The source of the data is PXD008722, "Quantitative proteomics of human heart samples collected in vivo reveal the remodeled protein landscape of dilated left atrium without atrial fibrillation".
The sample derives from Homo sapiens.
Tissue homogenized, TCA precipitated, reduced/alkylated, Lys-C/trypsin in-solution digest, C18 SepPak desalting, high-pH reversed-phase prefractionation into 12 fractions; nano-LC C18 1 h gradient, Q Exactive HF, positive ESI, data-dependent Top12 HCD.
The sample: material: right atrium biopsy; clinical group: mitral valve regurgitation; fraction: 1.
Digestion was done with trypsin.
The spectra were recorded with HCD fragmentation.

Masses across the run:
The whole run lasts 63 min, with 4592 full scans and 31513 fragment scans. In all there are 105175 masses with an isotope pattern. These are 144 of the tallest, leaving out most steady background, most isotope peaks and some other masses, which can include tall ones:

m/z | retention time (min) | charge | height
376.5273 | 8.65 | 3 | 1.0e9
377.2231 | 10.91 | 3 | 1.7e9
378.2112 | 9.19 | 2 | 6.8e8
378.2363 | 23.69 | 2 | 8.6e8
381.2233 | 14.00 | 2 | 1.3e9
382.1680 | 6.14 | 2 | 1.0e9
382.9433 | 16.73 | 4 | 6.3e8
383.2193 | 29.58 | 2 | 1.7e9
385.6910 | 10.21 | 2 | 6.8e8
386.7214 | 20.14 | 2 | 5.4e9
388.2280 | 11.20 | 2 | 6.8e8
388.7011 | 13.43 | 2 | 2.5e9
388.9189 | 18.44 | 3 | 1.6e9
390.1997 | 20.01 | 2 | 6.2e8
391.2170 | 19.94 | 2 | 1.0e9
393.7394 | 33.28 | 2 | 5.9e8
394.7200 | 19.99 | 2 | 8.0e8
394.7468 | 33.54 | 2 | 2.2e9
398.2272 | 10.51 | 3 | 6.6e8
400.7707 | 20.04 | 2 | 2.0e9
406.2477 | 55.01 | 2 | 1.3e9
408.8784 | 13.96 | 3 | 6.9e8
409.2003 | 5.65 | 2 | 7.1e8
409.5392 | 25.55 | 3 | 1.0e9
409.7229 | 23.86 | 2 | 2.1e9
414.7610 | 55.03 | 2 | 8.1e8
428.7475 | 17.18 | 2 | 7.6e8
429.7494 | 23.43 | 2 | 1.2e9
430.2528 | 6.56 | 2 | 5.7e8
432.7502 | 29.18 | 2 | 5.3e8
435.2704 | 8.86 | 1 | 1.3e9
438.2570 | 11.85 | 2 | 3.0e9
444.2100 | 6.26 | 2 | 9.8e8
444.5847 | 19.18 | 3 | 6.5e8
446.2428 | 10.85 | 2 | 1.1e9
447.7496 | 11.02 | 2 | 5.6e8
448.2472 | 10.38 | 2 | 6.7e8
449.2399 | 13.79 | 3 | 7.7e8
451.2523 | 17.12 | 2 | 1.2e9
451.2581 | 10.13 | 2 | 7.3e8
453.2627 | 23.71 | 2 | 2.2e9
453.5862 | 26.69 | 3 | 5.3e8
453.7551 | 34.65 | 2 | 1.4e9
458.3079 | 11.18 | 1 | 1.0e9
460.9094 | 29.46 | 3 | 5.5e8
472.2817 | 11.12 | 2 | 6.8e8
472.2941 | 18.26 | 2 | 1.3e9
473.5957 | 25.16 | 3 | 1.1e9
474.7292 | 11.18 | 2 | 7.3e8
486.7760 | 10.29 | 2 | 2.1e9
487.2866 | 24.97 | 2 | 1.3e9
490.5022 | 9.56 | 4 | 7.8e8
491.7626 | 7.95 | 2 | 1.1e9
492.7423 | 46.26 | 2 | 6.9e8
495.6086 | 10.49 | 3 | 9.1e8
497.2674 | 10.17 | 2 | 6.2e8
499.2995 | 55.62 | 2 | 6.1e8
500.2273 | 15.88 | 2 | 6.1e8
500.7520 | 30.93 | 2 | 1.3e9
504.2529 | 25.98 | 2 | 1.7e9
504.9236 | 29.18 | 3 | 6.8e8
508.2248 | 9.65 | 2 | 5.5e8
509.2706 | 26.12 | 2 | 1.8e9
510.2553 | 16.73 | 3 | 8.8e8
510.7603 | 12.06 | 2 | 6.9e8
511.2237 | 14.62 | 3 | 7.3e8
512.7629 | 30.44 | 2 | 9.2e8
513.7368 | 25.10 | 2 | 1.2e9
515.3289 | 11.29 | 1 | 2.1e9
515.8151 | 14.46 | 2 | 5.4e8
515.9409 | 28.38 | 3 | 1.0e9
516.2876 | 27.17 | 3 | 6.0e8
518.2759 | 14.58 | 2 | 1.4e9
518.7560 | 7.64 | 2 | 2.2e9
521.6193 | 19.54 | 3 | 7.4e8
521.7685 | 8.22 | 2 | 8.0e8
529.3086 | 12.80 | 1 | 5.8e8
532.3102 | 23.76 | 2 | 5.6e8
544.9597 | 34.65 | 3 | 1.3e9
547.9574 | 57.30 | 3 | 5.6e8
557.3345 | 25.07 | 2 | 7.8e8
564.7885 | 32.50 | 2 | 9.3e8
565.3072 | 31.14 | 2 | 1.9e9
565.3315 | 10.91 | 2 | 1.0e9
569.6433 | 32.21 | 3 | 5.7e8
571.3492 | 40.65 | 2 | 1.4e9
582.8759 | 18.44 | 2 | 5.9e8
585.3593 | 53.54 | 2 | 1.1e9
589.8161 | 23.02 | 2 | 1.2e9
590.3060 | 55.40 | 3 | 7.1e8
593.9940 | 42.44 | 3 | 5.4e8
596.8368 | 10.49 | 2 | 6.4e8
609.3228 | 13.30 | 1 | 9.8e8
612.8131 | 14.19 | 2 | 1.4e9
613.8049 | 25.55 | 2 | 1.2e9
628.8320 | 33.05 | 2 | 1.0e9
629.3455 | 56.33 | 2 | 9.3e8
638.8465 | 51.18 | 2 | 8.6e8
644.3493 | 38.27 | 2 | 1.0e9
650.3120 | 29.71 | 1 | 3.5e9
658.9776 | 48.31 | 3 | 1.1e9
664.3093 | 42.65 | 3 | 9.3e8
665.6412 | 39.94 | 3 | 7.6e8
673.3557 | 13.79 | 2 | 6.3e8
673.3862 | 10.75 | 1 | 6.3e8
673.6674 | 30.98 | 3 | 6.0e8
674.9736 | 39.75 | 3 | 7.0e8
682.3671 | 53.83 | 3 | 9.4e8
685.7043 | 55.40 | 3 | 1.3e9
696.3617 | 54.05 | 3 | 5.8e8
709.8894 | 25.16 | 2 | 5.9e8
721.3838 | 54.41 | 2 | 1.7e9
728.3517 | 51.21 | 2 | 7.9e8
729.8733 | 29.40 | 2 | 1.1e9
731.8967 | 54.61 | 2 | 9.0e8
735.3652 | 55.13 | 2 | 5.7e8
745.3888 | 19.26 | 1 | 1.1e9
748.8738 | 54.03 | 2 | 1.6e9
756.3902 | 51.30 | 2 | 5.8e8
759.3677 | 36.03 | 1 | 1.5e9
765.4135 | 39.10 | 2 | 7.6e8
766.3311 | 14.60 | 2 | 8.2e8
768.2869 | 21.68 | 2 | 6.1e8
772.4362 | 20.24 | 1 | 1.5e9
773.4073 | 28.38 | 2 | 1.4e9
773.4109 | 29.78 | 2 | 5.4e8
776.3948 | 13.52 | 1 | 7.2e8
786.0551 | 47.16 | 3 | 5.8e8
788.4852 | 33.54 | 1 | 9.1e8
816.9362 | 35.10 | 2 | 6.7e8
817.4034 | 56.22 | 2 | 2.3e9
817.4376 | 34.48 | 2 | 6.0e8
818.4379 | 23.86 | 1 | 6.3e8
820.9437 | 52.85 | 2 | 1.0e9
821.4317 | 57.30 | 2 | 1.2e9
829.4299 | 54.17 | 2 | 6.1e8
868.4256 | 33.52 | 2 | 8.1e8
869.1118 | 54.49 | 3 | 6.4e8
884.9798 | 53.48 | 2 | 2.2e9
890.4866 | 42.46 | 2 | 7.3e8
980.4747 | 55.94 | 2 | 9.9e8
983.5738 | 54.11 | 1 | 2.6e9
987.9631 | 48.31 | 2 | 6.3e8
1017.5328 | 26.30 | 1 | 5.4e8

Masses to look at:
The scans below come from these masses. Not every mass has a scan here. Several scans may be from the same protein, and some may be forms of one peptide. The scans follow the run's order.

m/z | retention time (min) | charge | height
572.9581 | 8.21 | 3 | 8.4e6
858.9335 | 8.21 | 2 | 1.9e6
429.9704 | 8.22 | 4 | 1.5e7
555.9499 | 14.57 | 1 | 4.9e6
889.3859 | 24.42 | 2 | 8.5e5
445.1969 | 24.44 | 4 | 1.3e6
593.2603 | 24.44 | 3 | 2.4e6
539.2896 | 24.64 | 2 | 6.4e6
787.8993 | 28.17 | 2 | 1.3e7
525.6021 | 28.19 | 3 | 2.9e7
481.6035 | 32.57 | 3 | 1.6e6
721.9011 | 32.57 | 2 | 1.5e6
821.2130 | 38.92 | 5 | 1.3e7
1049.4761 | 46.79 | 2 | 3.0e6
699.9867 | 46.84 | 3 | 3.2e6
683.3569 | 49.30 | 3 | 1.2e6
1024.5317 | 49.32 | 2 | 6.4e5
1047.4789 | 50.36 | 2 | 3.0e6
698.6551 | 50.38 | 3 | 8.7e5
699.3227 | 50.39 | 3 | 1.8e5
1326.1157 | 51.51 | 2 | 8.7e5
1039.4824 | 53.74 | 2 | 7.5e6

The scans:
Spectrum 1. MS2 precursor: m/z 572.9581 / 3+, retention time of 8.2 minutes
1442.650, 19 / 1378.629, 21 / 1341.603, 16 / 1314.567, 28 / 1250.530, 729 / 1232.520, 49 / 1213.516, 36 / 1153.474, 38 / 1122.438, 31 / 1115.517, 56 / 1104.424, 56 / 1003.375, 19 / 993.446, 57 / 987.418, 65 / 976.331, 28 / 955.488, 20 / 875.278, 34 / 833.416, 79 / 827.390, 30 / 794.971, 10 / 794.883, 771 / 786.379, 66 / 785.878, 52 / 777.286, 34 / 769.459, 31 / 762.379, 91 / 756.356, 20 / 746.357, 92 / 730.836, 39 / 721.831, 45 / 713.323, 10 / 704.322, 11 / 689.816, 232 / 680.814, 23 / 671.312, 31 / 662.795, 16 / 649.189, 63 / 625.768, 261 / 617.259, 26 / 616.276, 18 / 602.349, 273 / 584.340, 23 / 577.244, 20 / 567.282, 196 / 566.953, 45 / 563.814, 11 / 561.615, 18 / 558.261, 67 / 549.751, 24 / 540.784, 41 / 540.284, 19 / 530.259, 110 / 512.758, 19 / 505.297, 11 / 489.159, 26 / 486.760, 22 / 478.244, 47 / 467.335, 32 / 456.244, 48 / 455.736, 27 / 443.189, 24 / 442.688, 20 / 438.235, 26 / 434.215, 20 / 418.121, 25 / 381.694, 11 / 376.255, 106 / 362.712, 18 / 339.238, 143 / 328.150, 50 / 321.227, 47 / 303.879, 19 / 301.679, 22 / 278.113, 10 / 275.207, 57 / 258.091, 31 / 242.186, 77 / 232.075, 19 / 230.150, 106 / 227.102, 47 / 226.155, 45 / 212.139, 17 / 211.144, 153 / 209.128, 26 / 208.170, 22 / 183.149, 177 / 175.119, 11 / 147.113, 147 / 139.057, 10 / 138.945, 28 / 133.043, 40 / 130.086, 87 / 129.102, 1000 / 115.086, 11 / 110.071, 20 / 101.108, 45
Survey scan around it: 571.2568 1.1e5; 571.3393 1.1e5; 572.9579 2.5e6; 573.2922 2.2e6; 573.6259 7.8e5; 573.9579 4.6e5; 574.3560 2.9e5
ID: KPLKPC[+57.0215]C[+57.0215]AC[+57.0215]PETKK
Certainty: almost certain, 99%
From: Cytochrome c oxidase copper chaperone (COX17, Q14061)
Assigned peaks: y_1 at 147.113, y_2 at 275.207, y_3 at 376.255, y_4 at 505.297, y_5 at 602.349, y_5++ at 301.679, y_6 at 762.379, y_6++ at 381.694, y_7 at 833.416, y_8 at 993.446, y_9 at 1153.474, y_9++ at 577.244, y_10 at 1250.530, y_10++ at 625.768, y_11 at 1378.629, y_11++ at 689.816, y_12++ at 746.357, y_13++ at 794.883, y_13+++ at 530.259, b_2 at 226.155, b_3 at 339.238, b_4 at 467.335, b_6++ at 362.712, b_8 at 955.488, b_8++ at 478.244, b_9 at 1115.517, b_9++ at 558.261, b_11 at 1341.603, b_11++ at 671.312, b_12 at 1442.650, b_12++ at 721.831, b_13++ at 785.878, y_1-H2O at 129.102, y_1-NH3 at 130.086, y_5-H2O at 584.340, y_10-H2O at 1232.520, y_10-NH3++ at 617.259, y_11-H2O++ at 680.814, y_13-NH3++ at 786.379, b_2-NH3 at 209.128, b_3-H2O at 321.227, b_7-NH3++ at 434.215, b_9-NH3++ at 549.751, b_11-NH3++ at 662.795, b_12-NH3++ at 713.323, a_1 at 101.108, p-H2O+++ at 566.953, p-NH3+++ at 567.282, internal PL-CO at 183.149, internal PL at 211.144, internal TK-H2O at 212.139, internal PE at 227.102, internal TK at 230.150, internal C[+57.0215]A at 232.075, internal LK at 242.186, internal PC[+57.0215] at 258.091, internal PET at 328.150, internal PC[+57.0215]C[+57.0215] at 418.121, internal PETK at 456.244, internal PC[+57.0215]C[+57.0215]A at 489.159, internal PC[+57.0215]C[+57.0215]AC[+57.0215] at 649.189, internal PLKPC[+57.0215]C[+57.0215] at 756.356, imm. C(cam) at 133.043

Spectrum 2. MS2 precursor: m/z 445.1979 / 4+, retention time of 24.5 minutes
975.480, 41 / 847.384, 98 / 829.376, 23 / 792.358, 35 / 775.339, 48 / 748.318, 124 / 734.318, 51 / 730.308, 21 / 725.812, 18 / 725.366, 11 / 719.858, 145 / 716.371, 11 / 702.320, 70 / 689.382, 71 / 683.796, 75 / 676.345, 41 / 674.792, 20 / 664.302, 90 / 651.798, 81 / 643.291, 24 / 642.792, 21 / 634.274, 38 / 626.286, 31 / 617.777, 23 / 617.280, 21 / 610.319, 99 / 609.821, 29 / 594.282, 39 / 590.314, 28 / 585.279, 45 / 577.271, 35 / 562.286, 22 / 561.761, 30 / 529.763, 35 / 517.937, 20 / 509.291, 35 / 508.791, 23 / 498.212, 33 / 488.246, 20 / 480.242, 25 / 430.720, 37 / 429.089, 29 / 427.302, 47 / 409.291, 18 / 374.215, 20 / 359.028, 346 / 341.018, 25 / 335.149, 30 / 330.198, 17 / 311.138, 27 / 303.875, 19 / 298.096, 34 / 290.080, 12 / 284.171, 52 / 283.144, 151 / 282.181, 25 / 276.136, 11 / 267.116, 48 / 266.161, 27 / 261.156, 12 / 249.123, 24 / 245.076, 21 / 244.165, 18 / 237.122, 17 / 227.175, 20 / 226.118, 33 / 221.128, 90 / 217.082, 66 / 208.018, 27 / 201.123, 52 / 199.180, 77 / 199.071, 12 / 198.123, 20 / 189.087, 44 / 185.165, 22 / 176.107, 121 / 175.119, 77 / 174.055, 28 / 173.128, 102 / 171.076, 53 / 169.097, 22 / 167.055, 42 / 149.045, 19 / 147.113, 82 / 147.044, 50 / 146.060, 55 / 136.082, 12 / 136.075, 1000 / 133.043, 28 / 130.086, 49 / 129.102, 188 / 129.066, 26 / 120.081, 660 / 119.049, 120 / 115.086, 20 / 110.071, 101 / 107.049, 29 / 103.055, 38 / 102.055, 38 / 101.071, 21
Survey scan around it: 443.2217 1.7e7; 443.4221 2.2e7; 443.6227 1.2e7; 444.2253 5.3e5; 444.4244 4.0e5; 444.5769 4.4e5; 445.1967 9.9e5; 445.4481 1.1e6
ID: YFTDEM[+15.9949]KVNW[+3.9949]C[+57.0215]HK
Certainty: highly likely, 90%
From: Myomesin-2 (MYOM2, P54296)
Assigned peaks: y_1 at 147.113, y_2 at 284.171, y_4 at 634.274, y_5 at 748.318, y_6 at 847.384, y_7 at 975.480, y_7++ at 488.246, y_8++ at 561.761, y_9++ at 626.286, y_10++ at 683.796, y_11++ at 734.318, b_2 at 311.138, y_1-H2O at 129.102, y_1-NH3 at 130.086, y_2-H2O at 266.161, y_8-CH4SO++ at 529.763, y_9-CH4SO++ at 594.282, y_9-H2O++ at 617.280, y_10-CH4SO++ at 651.798, y_10-H2O++ at 674.792, y_11-CH4SO++ at 702.320, y_11-NH3++ at 725.812, a_2 at 283.144, internal TD-CO at 189.087, internal TD-H2O at 199.071, internal TD at 217.082, internal FT-CO at 221.128, internal DE at 245.076, internal FT at 249.123, internal M[+15.9949]K at 276.136, internal C[+57.0215]H at 298.096, imm. E at 102.055, imm. H at 110.071, imm. F at 120.081, imm. C(cam) at 133.043, imm. Y at 136.075, y_9-H2O++ isotope at 617.777

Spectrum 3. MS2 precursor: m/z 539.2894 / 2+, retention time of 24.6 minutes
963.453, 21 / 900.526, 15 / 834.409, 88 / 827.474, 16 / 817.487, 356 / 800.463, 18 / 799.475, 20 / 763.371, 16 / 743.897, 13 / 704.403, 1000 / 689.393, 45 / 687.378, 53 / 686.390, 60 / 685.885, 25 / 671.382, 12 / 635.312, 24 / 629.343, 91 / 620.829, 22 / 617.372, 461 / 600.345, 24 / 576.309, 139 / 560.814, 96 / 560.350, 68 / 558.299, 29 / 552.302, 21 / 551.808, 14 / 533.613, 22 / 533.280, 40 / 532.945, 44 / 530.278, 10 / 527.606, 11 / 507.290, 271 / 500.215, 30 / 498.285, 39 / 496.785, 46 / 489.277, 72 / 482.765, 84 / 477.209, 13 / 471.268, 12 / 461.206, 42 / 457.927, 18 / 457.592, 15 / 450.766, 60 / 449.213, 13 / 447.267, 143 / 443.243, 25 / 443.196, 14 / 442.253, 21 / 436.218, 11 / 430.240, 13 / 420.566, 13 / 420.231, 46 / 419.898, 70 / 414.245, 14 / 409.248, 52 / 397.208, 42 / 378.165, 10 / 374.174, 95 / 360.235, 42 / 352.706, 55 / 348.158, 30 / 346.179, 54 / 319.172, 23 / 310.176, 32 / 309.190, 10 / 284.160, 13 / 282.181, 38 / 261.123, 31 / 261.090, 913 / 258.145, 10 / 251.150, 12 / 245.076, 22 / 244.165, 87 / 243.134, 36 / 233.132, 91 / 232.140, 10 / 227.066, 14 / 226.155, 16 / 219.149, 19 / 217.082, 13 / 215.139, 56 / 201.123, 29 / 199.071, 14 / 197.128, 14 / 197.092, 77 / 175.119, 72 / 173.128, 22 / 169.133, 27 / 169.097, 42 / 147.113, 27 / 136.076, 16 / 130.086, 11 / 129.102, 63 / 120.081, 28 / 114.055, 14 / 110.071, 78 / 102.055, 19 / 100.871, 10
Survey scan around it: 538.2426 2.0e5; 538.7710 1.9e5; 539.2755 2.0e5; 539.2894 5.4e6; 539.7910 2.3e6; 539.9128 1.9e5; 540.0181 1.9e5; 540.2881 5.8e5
ID: [+42.0106]-AM[+15.9949]ISGLSGRK
Certainty: almost certain, 99%
From: Myosin light chain kinase, smooth muscle (MYLK, Q15746)
Assigned peaks: y_1 at 147.113, y_3 at 360.235, y_4 at 447.267, y_5 at 560.350, y_6 at 617.372, y_6++ at 309.190, y_7 at 704.403, y_7++ at 352.706, y_8 at 817.487, y_8++ at 409.248, y_9++ at 482.765, b_1 at 114.055, b_2 at 261.090, b_3 at 374.174, b_4 at 461.206, y_1-H2O at 129.102, y_1-NH3 at 130.086, y_4-NH3 at 430.240, y_6-NH3 at 600.345, y_7-H2O at 686.390, y_7-NH3 at 687.378, y_8-H2O at 799.475, y_8-NH3 at 800.463, y_9-CH4SO at 900.526, y_9-CH4SO++ at 450.766, b_2-CH4SO at 197.092, b_3-CH4SO at 310.176, b_4-CH4SO at 397.208, b_4-H2O at 443.196, b_5-H2O at 500.215, a_3 at 346.179, p-CH4SO++ at 507.290, p-H2O++ at 530.278, internal IS-CO at 173.128, internal IS at 201.123, internal ISG at 258.145, internal M[+15.9949]IS at 348.158, internal LSGR at 414.245

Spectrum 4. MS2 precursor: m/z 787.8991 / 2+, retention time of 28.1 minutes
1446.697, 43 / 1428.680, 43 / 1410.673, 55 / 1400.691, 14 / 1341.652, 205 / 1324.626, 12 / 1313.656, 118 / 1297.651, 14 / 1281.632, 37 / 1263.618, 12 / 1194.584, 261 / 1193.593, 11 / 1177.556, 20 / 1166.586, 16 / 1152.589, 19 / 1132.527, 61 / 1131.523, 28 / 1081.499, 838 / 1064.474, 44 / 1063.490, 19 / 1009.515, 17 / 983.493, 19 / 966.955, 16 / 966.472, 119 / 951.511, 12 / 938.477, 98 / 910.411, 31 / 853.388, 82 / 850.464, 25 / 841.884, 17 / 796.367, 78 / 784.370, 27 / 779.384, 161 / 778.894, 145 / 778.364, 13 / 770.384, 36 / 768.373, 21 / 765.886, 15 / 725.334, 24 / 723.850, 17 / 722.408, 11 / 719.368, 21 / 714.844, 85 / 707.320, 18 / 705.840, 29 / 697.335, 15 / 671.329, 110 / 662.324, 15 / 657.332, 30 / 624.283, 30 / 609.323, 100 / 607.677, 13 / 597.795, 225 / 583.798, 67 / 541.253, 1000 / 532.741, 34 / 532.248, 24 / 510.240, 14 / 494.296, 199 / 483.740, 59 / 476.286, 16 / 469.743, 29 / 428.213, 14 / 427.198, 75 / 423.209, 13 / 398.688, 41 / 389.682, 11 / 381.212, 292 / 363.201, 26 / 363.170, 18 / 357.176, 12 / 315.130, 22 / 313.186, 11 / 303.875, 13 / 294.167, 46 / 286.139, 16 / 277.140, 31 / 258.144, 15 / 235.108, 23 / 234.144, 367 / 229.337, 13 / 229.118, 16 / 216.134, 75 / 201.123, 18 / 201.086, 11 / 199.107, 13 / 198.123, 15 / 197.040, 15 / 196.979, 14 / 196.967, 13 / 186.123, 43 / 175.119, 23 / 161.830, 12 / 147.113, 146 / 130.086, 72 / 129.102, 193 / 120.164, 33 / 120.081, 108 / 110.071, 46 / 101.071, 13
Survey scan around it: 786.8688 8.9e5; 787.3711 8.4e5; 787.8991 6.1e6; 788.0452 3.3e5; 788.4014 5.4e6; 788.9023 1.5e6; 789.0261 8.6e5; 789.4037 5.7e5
ID: HRESNTAGIDIFSK
Certainty: almost certain, 99%
From: Chloride intracellular channel protein 5 (CLIC5, Q9NZA1)
Assigned peaks: y_1 at 147.113, y_2 at 234.144, y_3 at 381.212, y_4 at 494.296, y_5 at 609.323, y_6 at 722.408, y_8 at 850.464, y_9 at 951.511, y_11 at 1152.589, y_12 at 1281.632, y_13++ at 719.368, b_2 at 294.167, b_3 at 423.209, b_4 at 510.240, b_5 at 624.283, b_6 at 725.334, b_7 at 796.367, b_7++ at 398.688, b_8 at 853.388, b_8++ at 427.198, b_9 at 966.472, b_9++ at 483.740, b_10 at 1081.499, b_10++ at 541.253, b_11 at 1194.584, b_11++ at 597.795, b_12 at 1341.652, b_12++ at 671.329, b_13 at 1428.680, b_13++ at 714.844, y_1-H2O at 129.102, y_1-NH3 at 130.086, y_2-H2O at 216.134, y_3-H2O at 363.201, y_4-H2O at 476.286, y_12-H2O at 1263.618, b_2-NH3 at 277.140, b_6-H2O at 707.320, b_7-H2O at 778.364, b_7-H2O++ at 389.682, b_10-H2O at 1063.490, b_10-NH3 at 1064.474, b_10-H2O++ at 532.248, b_10-NH3++ at 532.741, b_11-NH3 at 1177.556, b_12-NH3 at 1324.626, b_12-H2O++ at 662.324, b_13-H2O at 1410.673, b_13-H2O++ at 705.840, a_6 at 697.335, a_7 at 768.373, a_9 at 938.477, a_11 at 1166.586, a_12 at 1313.656, a_13 at 1400.691, p-H2O++ at 778.894, p-NH3++ at 779.384, internal ID-CO at 201.123, internal ID at 229.118, internal FS at 235.108, internal GID at 286.139, internal AGID at 357.176, imm. H at 110.071, imm. F at 120.081

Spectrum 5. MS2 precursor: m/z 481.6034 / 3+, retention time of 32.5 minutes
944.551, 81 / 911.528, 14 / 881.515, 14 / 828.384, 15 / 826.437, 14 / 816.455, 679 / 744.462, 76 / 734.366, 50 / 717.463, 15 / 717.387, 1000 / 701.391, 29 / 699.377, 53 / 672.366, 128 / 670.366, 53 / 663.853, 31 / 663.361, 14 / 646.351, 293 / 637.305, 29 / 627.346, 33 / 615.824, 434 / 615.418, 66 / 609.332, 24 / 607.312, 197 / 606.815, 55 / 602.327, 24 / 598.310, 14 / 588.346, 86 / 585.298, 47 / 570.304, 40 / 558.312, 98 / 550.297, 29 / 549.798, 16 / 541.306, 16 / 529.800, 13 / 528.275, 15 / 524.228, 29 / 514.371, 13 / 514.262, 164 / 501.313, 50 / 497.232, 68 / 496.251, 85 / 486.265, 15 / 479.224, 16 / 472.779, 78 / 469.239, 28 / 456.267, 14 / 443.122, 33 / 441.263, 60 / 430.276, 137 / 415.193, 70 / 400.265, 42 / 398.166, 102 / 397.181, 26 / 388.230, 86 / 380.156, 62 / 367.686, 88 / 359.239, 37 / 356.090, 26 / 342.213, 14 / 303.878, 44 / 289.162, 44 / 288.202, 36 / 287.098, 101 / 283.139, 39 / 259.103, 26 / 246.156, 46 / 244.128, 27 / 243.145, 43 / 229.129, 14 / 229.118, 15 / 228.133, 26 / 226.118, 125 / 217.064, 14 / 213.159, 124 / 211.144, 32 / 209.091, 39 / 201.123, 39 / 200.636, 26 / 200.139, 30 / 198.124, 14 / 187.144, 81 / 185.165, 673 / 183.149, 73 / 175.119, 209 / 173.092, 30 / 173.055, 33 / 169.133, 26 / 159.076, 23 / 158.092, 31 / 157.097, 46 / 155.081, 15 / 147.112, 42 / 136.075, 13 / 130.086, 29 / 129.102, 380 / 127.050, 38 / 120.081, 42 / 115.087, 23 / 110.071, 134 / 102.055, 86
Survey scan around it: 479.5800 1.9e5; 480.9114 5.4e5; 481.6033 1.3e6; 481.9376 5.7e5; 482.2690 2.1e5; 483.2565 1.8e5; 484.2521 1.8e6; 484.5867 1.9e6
ID: VLN[+0.9840]GNKVASEALAR
Certainty: almost certain, 99%
From: Inositol polyphosphate 1-phosphatase (INPP1, P49441)
Assigned peaks: y_1 at 175.119, y_2 at 246.156, y_3 at 359.239, y_4 at 430.276, y_6 at 646.351, y_7 at 717.387, y_8 at 816.455, y_9 at 944.551, y_9++ at 472.779, y_10++ at 529.800, y_11++ at 558.312, y_12++ at 615.824, y_13++ at 672.366, b_2 at 213.159, b_6 at 627.346, y_1-NH3 at 158.092, y_2-NH3 at 229.129, y_3-NH3 at 342.213, y_5-H2O at 541.306, y_7-H2O at 699.377, y_11-NH3++ at 549.798, y_12-H2O++ at 606.815, y_12-NH3++ at 607.312, y_13-H2O++ at 663.361, y_13-NH3++ at 663.853, b_6-H2O at 609.332, a_2 at 185.165, internal AS at 159.076, internal N[+0.9840]G at 173.055, internal LN[+0.9840]-CO at 201.123, internal LN[+0.9840] at 229.118, internal NK at 243.145, internal N[+0.9840]GN at 287.098, internal N[+0.9840]GNK at 415.193, imm. E at 102.055

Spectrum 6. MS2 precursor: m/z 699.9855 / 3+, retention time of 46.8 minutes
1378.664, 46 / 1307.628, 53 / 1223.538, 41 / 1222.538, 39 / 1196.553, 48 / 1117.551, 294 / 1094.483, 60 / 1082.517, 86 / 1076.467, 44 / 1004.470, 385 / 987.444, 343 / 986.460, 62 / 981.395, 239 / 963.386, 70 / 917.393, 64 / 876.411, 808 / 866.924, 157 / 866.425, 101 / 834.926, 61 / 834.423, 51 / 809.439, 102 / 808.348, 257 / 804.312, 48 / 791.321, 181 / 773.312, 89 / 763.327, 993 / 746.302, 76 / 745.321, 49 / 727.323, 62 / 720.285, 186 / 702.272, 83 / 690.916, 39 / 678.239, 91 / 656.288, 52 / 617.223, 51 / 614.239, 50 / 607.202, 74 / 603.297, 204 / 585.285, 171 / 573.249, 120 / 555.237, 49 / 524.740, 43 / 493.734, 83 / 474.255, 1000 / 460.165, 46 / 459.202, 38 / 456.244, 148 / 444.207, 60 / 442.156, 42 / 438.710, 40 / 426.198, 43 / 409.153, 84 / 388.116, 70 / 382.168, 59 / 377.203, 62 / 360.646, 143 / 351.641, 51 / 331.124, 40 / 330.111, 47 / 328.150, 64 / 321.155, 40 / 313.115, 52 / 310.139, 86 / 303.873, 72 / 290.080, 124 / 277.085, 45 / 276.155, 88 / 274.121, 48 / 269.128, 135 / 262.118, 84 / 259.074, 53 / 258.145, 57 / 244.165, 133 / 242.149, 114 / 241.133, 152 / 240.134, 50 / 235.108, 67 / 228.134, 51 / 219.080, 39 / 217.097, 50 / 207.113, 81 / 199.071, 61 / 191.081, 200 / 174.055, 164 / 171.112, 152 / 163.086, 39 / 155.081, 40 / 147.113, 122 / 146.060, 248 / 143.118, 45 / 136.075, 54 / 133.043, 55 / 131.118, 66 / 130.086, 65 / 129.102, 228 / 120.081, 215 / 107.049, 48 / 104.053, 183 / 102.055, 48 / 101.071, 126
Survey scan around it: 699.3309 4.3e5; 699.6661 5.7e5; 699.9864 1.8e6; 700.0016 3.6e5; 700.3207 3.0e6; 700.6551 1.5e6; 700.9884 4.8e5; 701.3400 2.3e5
ID: IGGSEEM[+15.9949]AW[+3.9949]LQIC[+57.0215]EPTEK
Certainty: highly likely, 90%
From: Myomesin-2 (MYOM2, P54296)
Assigned peaks: y_1 at 147.113, y_2 at 276.155, y_3 at 377.203, y_4 at 474.255, y_5 at 603.297, y_6 at 763.327, y_6++ at 382.168, y_7 at 876.411, y_7++ at 438.710, y_8 at 1004.470, y_9 at 1117.551, y_10 at 1307.628, y_11 at 1378.664, b_2 at 171.112, b_3 at 228.134, b_5 at 444.207, b_6 at 573.249, b_7 at 720.285, b_8 at 791.321, b_9 at 981.395, b_10 at 1094.483, b_11 at 1222.538, y_1-H2O at 129.102, y_1-NH3 at 130.086, y_2-H2O at 258.145, y_4-H2O at 456.244, y_5-H2O at 585.285, y_6-H2O at 745.321, y_6-NH3 at 746.302, y_8-H2O at 986.460, y_8-NH3 at 987.444, y_8-H2O++ at 493.734, b_5-H2O at 426.198, b_6-H2O at 555.237, b_7-CH4SO at 656.288, b_7-H2O at 702.272, b_8-CH4SO at 727.323, b_8-H2O at 773.312, b_9-CH4SO at 917.393, b_9-H2O at 963.386, b_10-H2O at 1076.467, a_2 at 143.118, internal M[+15.9949]A at 219.080, internal LQ at 242.149, internal EM[+15.9949]-H2O at 259.074, internal AW[+3.9949] at 262.118, internal IC[+57.0215] at 274.121, internal EM[+15.9949] at 277.085, internal C[+57.0215]E at 290.080, internal EPT-H2O at 310.139, internal EPT at 328.150, internal GGSE at 331.124, internal M[+15.9949]AW[+3.9949] at 409.153, imm. Q at 101.071, imm. E at 102.055, imm. M at 104.053, imm. C(cam) at 133.043, b_11 isotope at 1223.538

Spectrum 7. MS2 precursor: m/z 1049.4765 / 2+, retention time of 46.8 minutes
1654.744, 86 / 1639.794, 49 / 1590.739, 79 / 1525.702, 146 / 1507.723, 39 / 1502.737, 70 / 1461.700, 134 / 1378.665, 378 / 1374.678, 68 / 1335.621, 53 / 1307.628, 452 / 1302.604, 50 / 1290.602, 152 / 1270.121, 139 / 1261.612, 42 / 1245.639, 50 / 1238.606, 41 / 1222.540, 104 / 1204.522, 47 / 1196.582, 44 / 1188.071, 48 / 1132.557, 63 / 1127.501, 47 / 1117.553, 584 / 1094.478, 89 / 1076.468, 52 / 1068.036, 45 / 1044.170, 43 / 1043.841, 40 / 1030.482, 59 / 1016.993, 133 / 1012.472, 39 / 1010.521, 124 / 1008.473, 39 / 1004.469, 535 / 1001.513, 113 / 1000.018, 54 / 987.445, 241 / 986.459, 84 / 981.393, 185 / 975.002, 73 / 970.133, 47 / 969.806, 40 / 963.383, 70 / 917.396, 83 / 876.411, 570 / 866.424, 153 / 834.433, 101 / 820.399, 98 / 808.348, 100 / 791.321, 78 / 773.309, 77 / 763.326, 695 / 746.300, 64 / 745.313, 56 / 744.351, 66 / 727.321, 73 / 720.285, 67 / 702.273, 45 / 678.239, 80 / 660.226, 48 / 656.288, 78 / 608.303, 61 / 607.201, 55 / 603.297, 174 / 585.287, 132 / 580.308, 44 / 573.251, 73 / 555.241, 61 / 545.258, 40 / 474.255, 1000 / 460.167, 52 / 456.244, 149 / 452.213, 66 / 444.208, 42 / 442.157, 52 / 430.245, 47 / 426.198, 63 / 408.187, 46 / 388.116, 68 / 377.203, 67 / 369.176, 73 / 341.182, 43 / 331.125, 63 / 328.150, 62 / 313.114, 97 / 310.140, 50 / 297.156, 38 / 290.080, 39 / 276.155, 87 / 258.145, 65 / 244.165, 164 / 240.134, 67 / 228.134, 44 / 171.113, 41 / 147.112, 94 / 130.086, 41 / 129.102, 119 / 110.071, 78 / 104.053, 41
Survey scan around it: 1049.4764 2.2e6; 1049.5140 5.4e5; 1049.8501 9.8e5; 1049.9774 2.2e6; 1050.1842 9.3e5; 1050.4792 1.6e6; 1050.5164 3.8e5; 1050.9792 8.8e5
Same neutral mass as scan 6, at another charge and at about the same time. The peaks in common include scan 6's y_4, y_5, y_6, y_7, y_8, y_9, y_10 and y_11.
ID: IGGSEEM[+15.9949]AW[+3.9949]LQIC[+57.0215]EPTEK
Certainty: highly likely, 90%
From: Myomesin-2 (MYOM2, P54296)
Assigned peaks: y_1 at 147.112, y_2 at 276.155, y_3 at 377.203, y_4 at 474.255, y_5 at 603.297, y_6 at 763.326, y_7 at 876.411, y_8 at 1004.469, y_9 at 1117.553, y_10 at 1307.628, y_11 at 1378.665, y_12 at 1525.702, y_13 at 1654.744, b_2 at 171.113, b_3 at 228.134, b_5 at 444.208, b_6 at 573.251, b_7 at 720.285, b_8 at 791.321, b_9 at 981.393, b_10 at 1094.478, b_11 at 1222.540, b_12 at 1335.621, y_1-H2O at 129.102, y_1-NH3 at 130.086, y_2-H2O at 258.145, y_4-H2O at 456.244, y_5-H2O at 585.287, y_6-H2O at 745.313, y_6-NH3 at 746.300, y_8-H2O at 986.459, y_8-NH3 at 987.445, y_10-NH3 at 1290.602, y_12-CH4SO at 1461.700, y_13-CH4SO at 1590.739, b_4-H2O at 297.156, b_5-H2O at 426.198, b_6-H2O at 555.241, b_7-CH4SO at 656.288, b_7-H2O at 702.273, b_8-CH4SO at 727.321, b_8-H2O at 773.309, b_9-CH4SO at 917.396, b_9-H2O at 963.383, b_10-CH4SO at 1030.482, b_10-H2O at 1076.468, b_11-H2O at 1204.522, a_6 at 545.258, internal C[+57.0215]E at 290.080, internal EPT-H2O at 310.140, internal EPT at 328.150, internal GGSE at 331.125, imm. M at 104.053

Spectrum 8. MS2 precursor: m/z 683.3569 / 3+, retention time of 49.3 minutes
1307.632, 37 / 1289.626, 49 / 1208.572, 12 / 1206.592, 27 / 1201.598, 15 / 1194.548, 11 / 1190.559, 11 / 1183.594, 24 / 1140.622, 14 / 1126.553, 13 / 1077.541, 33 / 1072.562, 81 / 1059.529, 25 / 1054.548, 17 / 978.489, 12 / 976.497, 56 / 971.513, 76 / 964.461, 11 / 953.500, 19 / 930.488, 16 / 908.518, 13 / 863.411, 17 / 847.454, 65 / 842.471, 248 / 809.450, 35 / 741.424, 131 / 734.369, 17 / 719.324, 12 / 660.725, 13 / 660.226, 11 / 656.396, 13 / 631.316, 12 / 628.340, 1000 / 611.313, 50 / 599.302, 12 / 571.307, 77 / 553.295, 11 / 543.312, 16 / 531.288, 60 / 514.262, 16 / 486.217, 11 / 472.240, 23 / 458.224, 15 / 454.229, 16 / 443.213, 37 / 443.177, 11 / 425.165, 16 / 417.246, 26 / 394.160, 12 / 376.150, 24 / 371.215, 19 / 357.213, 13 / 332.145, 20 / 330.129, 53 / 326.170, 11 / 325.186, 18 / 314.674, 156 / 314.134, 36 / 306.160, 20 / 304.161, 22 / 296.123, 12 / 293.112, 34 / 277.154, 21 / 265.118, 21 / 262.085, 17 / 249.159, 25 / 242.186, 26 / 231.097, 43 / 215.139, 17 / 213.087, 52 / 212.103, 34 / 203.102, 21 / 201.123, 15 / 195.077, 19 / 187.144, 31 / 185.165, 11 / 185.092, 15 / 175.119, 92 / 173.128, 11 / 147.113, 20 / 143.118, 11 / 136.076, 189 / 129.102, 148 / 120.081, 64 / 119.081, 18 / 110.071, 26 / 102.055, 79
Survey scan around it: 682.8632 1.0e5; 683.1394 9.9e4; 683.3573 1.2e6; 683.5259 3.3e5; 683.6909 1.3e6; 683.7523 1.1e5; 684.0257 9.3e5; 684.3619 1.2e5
ID: LKDDVLYETETLPNLER
Certainty: almost certain, 98%
From: Myomesin-2 (MYOM2, P54296)
Assigned peaks: y_1 at 175.119, y_2 at 304.161, y_3 at 417.246, y_4 at 531.288, y_5 at 628.340, y_5++ at 314.674, y_6 at 741.424, y_6++ at 371.215, y_7 at 842.471, y_8 at 971.513, y_9 at 1072.562, y_10 at 1201.598, b_2 at 242.186, b_3 at 357.213, b_4 at 472.240, b_5 at 571.307, b_7 at 847.454, b_8 at 976.497, b_9 at 1077.541, b_10 at 1206.592, b_11 at 1307.632, y_4-NH3 at 514.262, y_5-NH3 at 611.313, y_5-NH3++ at 306.160, y_8-H2O at 953.500, y_9-H2O at 1054.548, y_10-H2O at 1183.594, b_4-H2O at 454.229, b_5-H2O at 553.295, b_5-H2O++ at 277.154, b_9-H2O at 1059.529, b_11-H2O at 1289.626, a_5 at 543.312, internal TL-CO at 187.144, internal ET-CO at 203.102, internal PN at 212.103, internal ET-H2O at 213.087, internal TL at 215.139, internal ET at 231.097, internal YE-CO at 265.118, internal YE at 293.112, internal TET-H2O at 314.134, internal LPN at 325.186, internal DDV at 330.129, internal TET at 332.145, internal YET-H2O at 376.150, internal YET at 394.160, internal DDVL at 443.213, internal KDDV at 458.224, imm. E at 102.055, imm. Y at 136.076

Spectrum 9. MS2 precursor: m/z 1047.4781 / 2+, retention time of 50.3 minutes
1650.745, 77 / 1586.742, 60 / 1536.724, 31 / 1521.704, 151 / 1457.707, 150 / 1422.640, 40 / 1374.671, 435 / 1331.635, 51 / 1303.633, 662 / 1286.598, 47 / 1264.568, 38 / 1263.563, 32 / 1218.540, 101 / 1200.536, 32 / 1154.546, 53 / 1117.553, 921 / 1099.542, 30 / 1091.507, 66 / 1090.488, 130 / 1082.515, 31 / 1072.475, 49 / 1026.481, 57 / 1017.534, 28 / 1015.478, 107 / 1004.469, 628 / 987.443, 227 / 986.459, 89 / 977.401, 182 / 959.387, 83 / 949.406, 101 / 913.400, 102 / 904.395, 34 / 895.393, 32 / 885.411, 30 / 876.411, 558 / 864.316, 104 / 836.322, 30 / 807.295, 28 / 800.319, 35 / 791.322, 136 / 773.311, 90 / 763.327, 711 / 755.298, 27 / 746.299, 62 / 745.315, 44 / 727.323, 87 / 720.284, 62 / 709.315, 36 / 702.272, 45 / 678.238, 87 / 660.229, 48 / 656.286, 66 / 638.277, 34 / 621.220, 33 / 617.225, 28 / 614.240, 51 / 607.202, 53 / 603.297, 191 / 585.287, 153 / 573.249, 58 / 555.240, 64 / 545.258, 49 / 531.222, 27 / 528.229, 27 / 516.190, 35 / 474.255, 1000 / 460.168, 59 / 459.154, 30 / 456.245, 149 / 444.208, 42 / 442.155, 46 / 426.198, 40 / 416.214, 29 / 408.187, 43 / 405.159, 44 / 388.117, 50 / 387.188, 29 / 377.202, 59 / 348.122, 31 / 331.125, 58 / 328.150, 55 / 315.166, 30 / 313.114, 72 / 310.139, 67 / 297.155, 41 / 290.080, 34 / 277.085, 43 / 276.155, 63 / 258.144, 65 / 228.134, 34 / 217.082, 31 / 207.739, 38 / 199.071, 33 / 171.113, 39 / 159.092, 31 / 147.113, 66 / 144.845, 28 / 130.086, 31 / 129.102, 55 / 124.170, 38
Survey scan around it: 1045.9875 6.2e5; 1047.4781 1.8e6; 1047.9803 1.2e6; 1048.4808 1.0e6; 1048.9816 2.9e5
Against scan 6, this peptide measures about 3.99 Da lighter. Recurring here: that scan's y_2, y_3, y_4, y_5, y_6, y_7, y_8 and y_9. Moved by the same mass: scan 6's b_9 to 977.401, b_10 to 1090.488, b_11 to 1218.540, y_10 to 1303.633, y_11 to 1374.671.
ID: IGGSEEM[+15.9949]AWLQIC[+57.0215]EPTEK
Certainty: almost certain, 99%
From: Myomesin-2 (MYOM2, P54296)
Assigned peaks: y_1 at 147.113, y_2 at 276.155, y_3 at 377.202, y_4 at 474.255, y_5 at 603.297, y_6 at 763.327, y_7 at 876.411, y_8 at 1004.469, y_9 at 1117.553, y_10 at 1303.633, y_11 at 1374.671, y_12 at 1521.704, y_13 at 1650.745, b_2 at 171.113, b_3 at 228.134, b_4 at 315.166, b_5 at 444.208, b_6 at 573.249, b_7 at 720.284, b_8 at 791.322, b_9 at 977.401, b_10 at 1090.488, b_11 at 1218.540, b_12 at 1331.635, y_1-H2O at 129.102, y_1-NH3 at 130.086, y_2-H2O at 258.144, y_4-H2O at 456.245, y_5-H2O at 585.287, y_6-H2O at 745.315, y_6-NH3 at 746.299, y_8-H2O at 986.459, y_8-NH3 at 987.443, y_9-H2O at 1099.542, y_10-NH3 at 1286.598, y_12-CH4SO at 1457.707, y_13-CH4SO at 1586.742, b_4-H2O at 297.155, b_5-H2O at 426.198, b_6-H2O at 555.240, b_7-CH4SO at 656.286, b_7-H2O at 702.272, b_8-CH4SO at 727.323, b_8-H2O at 773.311, b_9-CH4SO at 913.400, b_9-H2O at 959.387, b_10-CH4SO at 1026.481, b_10-H2O at 1072.475, b_11-CH4SO at 1154.546, b_11-H2O at 1200.536, a_5 at 416.214, a_6 at 545.258, a_9 at 949.406, p-CH4SO++ at 1015.478, internal SE-H2O at 199.071, internal SE at 217.082, internal EM[+15.9949] at 277.085, internal C[+57.0215]E at 290.080, internal EPT-H2O at 310.139, internal EPT at 328.150, internal GGSE at 331.125, internal EM[+15.9949]A at 348.122, internal M[+15.9949]AW at 405.159, internal QIC[+57.0215]E at 531.222, imm. W at 159.092

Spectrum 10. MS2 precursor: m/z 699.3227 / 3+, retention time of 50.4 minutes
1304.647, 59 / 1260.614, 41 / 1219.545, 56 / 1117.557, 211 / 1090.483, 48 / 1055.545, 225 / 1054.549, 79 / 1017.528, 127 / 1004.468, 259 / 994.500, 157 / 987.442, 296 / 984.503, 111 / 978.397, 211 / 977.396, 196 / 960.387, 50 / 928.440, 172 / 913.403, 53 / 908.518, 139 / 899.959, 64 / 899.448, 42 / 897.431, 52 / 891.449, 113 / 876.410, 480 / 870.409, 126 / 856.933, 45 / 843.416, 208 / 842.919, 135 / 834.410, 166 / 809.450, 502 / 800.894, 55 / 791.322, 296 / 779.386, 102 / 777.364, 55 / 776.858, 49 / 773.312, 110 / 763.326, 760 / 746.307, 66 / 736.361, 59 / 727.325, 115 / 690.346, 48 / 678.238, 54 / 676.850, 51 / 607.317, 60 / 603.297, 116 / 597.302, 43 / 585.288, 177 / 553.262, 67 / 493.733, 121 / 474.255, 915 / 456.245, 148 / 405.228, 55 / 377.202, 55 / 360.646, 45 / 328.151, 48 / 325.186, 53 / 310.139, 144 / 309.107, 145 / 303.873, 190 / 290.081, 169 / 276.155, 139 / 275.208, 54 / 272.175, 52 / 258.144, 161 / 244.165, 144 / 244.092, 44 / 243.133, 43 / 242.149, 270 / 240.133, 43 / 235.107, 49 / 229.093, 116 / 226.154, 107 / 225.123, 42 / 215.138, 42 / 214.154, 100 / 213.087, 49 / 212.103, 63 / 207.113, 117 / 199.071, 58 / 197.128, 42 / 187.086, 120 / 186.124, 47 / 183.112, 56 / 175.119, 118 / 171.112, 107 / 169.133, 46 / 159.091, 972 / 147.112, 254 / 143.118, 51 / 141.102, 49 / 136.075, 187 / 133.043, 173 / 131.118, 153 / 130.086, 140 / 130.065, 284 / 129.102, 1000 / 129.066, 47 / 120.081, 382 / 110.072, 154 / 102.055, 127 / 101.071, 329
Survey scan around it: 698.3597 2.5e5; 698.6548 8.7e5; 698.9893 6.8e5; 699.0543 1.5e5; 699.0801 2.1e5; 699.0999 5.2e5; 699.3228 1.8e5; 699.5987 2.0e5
ID: IGGSEEM[+15.9949]AWLQIC[+57.0215]EPTEK with an M+2 precursor
Certainty: almost certain, 99%
From: Myomesin-2 (MYOM2, P54296)
Assigned peaks: y_1 at 147.112, y_2 at 276.155, y_3 at 377.202, y_4 at 474.255, y_5 at 603.297, y_6 at 763.326, y_7 at 876.410, y_8 at 1004.468, y_9 at 1117.557, b_2 at 171.112, b_8 at 791.322, b_9 at 977.396, b_10 at 1090.483, y_1-H2O at 129.102, y_1-NH3 at 130.086, y_2-H2O at 258.144, y_4-H2O at 456.245, y_5-H2O at 585.288, y_6-NH3 at 746.307, y_8-NH3 at 987.442, y_8-H2O++ at 493.733, b_8-CH4SO at 727.325, b_8-H2O at 773.312, b_9-CH4SO at 913.403, a_2 at 143.118, internal EPT-H2O at 310.139, internal EPT at 328.151, imm. Q at 101.071, imm. E at 102.055, imm. C(cam) at 133.043, imm. W at 159.091, b_9 isotope at 978.397

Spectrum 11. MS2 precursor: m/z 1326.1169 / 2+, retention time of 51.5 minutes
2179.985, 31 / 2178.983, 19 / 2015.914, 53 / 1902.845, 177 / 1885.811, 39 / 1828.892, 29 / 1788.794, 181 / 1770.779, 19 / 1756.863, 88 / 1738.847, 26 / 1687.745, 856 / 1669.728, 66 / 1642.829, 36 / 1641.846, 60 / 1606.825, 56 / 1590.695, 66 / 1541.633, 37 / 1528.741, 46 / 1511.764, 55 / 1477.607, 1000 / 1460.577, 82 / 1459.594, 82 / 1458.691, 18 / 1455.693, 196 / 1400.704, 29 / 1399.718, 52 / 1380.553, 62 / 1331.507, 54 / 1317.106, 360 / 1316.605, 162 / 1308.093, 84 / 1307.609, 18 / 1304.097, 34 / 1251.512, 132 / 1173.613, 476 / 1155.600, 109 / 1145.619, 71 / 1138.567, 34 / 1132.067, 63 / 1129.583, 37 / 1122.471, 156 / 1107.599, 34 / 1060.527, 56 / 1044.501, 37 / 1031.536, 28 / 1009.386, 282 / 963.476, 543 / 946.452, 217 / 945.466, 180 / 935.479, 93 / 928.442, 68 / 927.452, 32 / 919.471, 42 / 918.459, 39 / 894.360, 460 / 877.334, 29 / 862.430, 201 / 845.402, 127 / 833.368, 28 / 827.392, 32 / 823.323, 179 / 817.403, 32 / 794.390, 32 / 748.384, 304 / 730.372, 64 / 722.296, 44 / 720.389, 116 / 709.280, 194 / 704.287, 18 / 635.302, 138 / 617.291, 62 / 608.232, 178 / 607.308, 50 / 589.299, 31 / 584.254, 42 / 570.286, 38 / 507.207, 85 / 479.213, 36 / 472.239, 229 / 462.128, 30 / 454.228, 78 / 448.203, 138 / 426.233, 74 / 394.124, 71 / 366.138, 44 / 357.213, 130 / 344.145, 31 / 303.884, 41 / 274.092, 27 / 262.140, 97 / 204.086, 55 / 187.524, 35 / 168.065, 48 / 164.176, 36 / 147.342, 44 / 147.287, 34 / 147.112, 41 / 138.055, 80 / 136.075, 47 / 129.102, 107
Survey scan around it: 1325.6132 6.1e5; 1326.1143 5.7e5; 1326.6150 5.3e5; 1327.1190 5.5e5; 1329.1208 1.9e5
ID: KLDDYLNTPLPEEIDANTC[+57.0215]GEDK with an M+1 precursor
Certainty: almost certain, 99%
From: Chloride intracellular channel protein 5 (CLIC5, Q9NZA1)
Assigned peaks: y_1 at 147.112, y_2 at 262.140, y_4 at 448.203, y_5 at 608.232, y_6 at 709.280, y_7 at 823.323, y_8 at 894.360, y_9 at 1009.386, y_10 at 1122.471, y_11 at 1251.512, y_12 at 1380.553, y_13 at 1477.607, y_14 at 1590.695, y_15 at 1687.745, y_16 at 1788.794, y_17 at 1902.845, y_18 at 2015.914, y_19 at 2178.983, b_3 at 357.213, b_4 at 472.239, b_5 at 635.302, b_6 at 748.384, b_7 at 862.430, b_8 at 963.476, b_9 at 1060.527, b_10 at 1173.613, b_12 at 1399.718, b_13 at 1528.741, b_14 at 1641.846, b_15 at 1756.863, y_1-H2O at 129.102, y_8-NH3 at 877.334, y_13-H2O at 1459.594, y_13-NH3 at 1460.577, y_15-H2O at 1669.728, y_16-H2O at 1770.779, y_17-NH3 at 1885.811, b_4-H2O at 454.228, b_5-H2O at 617.291, b_6-H2O at 730.372, b_7-NH3 at 845.402, b_8-H2O at 945.466, b_8-NH3 at 946.452, b_10-H2O at 1155.600, b_15-H2O at 1738.847, a_5 at 607.308, a_6 at 720.389, a_8 at 935.479, a_10 at 1145.619, p-H2O++ at 1316.605, p-NH3++ at 1317.106, internal LDD at 344.145, internal DDY at 394.124, internal LNTP at 426.233, internal C[+57.0215]GED at 462.128, internal LDDY at 507.207, internal PEEID at 584.254, imm. Y at 136.075, y_19 isotope at 2179.985

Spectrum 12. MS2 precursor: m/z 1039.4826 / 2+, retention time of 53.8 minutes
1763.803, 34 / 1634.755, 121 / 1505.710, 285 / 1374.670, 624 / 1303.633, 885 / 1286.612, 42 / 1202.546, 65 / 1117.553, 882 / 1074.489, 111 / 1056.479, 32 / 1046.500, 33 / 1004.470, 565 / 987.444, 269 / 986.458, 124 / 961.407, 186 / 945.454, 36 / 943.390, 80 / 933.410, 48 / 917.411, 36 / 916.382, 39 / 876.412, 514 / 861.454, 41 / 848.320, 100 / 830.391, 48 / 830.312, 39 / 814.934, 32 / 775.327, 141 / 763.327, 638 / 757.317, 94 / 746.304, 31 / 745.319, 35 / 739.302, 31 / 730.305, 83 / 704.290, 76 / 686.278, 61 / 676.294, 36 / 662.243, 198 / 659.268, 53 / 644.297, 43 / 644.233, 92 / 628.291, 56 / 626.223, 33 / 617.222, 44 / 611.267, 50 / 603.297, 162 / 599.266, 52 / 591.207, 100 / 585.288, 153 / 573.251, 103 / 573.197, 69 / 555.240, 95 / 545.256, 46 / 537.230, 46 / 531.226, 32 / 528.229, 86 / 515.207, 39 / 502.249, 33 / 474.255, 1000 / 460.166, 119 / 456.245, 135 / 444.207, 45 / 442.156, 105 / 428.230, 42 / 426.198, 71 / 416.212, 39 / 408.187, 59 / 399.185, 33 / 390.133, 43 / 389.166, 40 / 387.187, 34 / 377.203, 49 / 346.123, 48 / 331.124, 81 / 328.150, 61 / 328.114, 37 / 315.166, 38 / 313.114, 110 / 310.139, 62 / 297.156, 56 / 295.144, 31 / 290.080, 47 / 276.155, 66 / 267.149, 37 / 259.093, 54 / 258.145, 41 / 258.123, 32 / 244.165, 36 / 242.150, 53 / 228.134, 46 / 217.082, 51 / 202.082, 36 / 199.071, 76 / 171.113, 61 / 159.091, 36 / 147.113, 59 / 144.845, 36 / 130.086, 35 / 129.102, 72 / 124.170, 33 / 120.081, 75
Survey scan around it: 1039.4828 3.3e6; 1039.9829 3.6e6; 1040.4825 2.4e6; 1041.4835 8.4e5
Relative to scan 9, the neutral mass is about 15.99 Da lighter. The peaks in common include that scan's y_4, y_5, y_6, y_7, y_8, y_9, y_10 and y_11. Moved by the same mass: that scan's b_7 to 704.290, b_8 to 775.327, b_9 to 961.407, b_10 to 1074.489, b_11 to 1202.546.
ID: IGGSEEMAWLQIC[+57.0215]EPTEK
Certainty: almost certain, 99%
From: Myomesin-2 (MYOM2, P54296)
Assigned peaks: y_1 at 147.113, y_2 at 276.155, y_3 at 377.203, y_4 at 474.255, y_5 at 603.297, y_6 at 763.327, y_7 at 876.412, y_8 at 1004.470, y_9 at 1117.553, y_10 at 1303.633, y_11 at 1374.670, y_12 at 1505.710, y_13 at 1634.755, y_14 at 1763.803, b_2 at 171.113, b_3 at 228.134, b_4 at 315.166, b_5 at 444.207, b_6 at 573.251, b_7 at 704.290, b_8 at 775.327, b_9 at 961.407, b_10 at 1074.489, b_11 at 1202.546, y_1-H2O at 129.102, y_1-NH3 at 130.086, y_2-H2O at 258.145, y_4-H2O at 456.245, y_5-H2O at 585.288, y_6-H2O at 745.319, y_6-NH3 at 746.304, y_8-H2O at 986.458, y_8-NH3 at 987.444, y_10-NH3 at 1286.612, y_15-NH3++ at 917.411, b_4-H2O at 297.156, b_5-H2O at 426.198, b_6-H2O at 555.240, b_7-H2O at 686.278, b_8-H2O at 757.317, b_9-H2O at 943.390, b_10-H2O at 1056.479, a_5 at 416.212, a_6 at 545.256, a_7 at 676.294, a_9 at 933.410, a_10 at 1046.500, internal SE-H2O at 199.071, internal GGS at 202.082, internal SE at 217.082, internal LQ at 242.150, internal AW at 258.123, internal EE at 259.093, internal C[+57.0215]E at 290.080, internal EPT-H2O at 310.139, internal SEE-H2O at 328.114, internal EPT at 328.150, internal GGSE at 331.124, internal SEE at 346.123, internal MAW at 389.166, internal EEM at 390.133, internal WLQ at 428.230, internal MAWL at 502.249, internal QIC[+57.0215]E at 531.226, imm. W at 159.091

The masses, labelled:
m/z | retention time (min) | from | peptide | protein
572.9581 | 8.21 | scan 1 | KPLKPC[+57.0215]C[+57.0215]AC[+57.0215]PETKK | COX17
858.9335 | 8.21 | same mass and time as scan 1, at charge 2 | KPLKPC[+57.0215]C[+57.0215]AC[+57.0215]PETKK | COX17
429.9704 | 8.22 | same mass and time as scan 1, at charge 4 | KPLKPC[+57.0215]C[+57.0215]AC[+57.0215]PETKK | COX17
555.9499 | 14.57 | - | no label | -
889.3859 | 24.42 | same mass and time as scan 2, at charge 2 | YFTDEM[+15.9949]KVNW[+3.9949]C[+57.0215]HK | MYOM2
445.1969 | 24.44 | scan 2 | YFTDEM[+15.9949]KVNW[+3.9949]C[+57.0215]HK | MYOM2
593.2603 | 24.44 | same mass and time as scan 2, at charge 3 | YFTDEM[+15.9949]KVNW[+3.9949]C[+57.0215]HK | MYOM2
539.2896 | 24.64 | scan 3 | [+42.0106]-AM[+15.9949]ISGLSGRK | MYLK
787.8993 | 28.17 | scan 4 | HRESNTAGIDIFSK | CLIC5
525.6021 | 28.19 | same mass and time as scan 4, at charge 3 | HRESNTAGIDIFSK | CLIC5
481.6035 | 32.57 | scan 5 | VLN[+0.9840]GNKVASEALAR | INPP1
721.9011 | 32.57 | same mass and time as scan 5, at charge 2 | VLN[+0.9840]GNKVASEALAR | INPP1
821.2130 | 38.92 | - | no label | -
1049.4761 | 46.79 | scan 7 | IGGSEEM[+15.9949]AW[+3.9949]LQIC[+57.0215]EPTEK | MYOM2
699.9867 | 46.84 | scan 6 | IGGSEEM[+15.9949]AW[+3.9949]LQIC[+57.0215]EPTEK | MYOM2
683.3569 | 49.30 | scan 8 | LKDDVLYETETLPNLER | MYOM2
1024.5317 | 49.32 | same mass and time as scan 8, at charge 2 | LKDDVLYETETLPNLER | MYOM2
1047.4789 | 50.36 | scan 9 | IGGSEEM[+15.9949]AWLQIC[+57.0215]EPTEK | MYOM2
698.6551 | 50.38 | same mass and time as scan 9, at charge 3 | IGGSEEM[+15.9949]AWLQIC[+57.0215]EPTEK | MYOM2
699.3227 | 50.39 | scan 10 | IGGSEEM[+15.9949]AWLQIC[+57.0215]EPTEK with an M+2 precursor | MYOM2
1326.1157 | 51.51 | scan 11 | KLDDYLNTPLPEEIDANTC[+57.0215]GEDK with an M+1 precursor | CLIC5
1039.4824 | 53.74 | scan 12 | IGGSEEMAWLQIC[+57.0215]EPTEK | MYOM2

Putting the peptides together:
- Scans 2, 6, 7, 8, 9, 10 and 12: 3 peptides of Myomesin-2 (MYOM2, P54296). These scans cover residues 1164-1180, 1255-1267 and 1279-1296 of its 1465 residues.
- Scans 4 and 11: 2 peptides of Chloride intracellular channel protein 5 (CLIC5, Q9NZA1). These scans cover residues 267-280 and 306-328 of its 410 residues.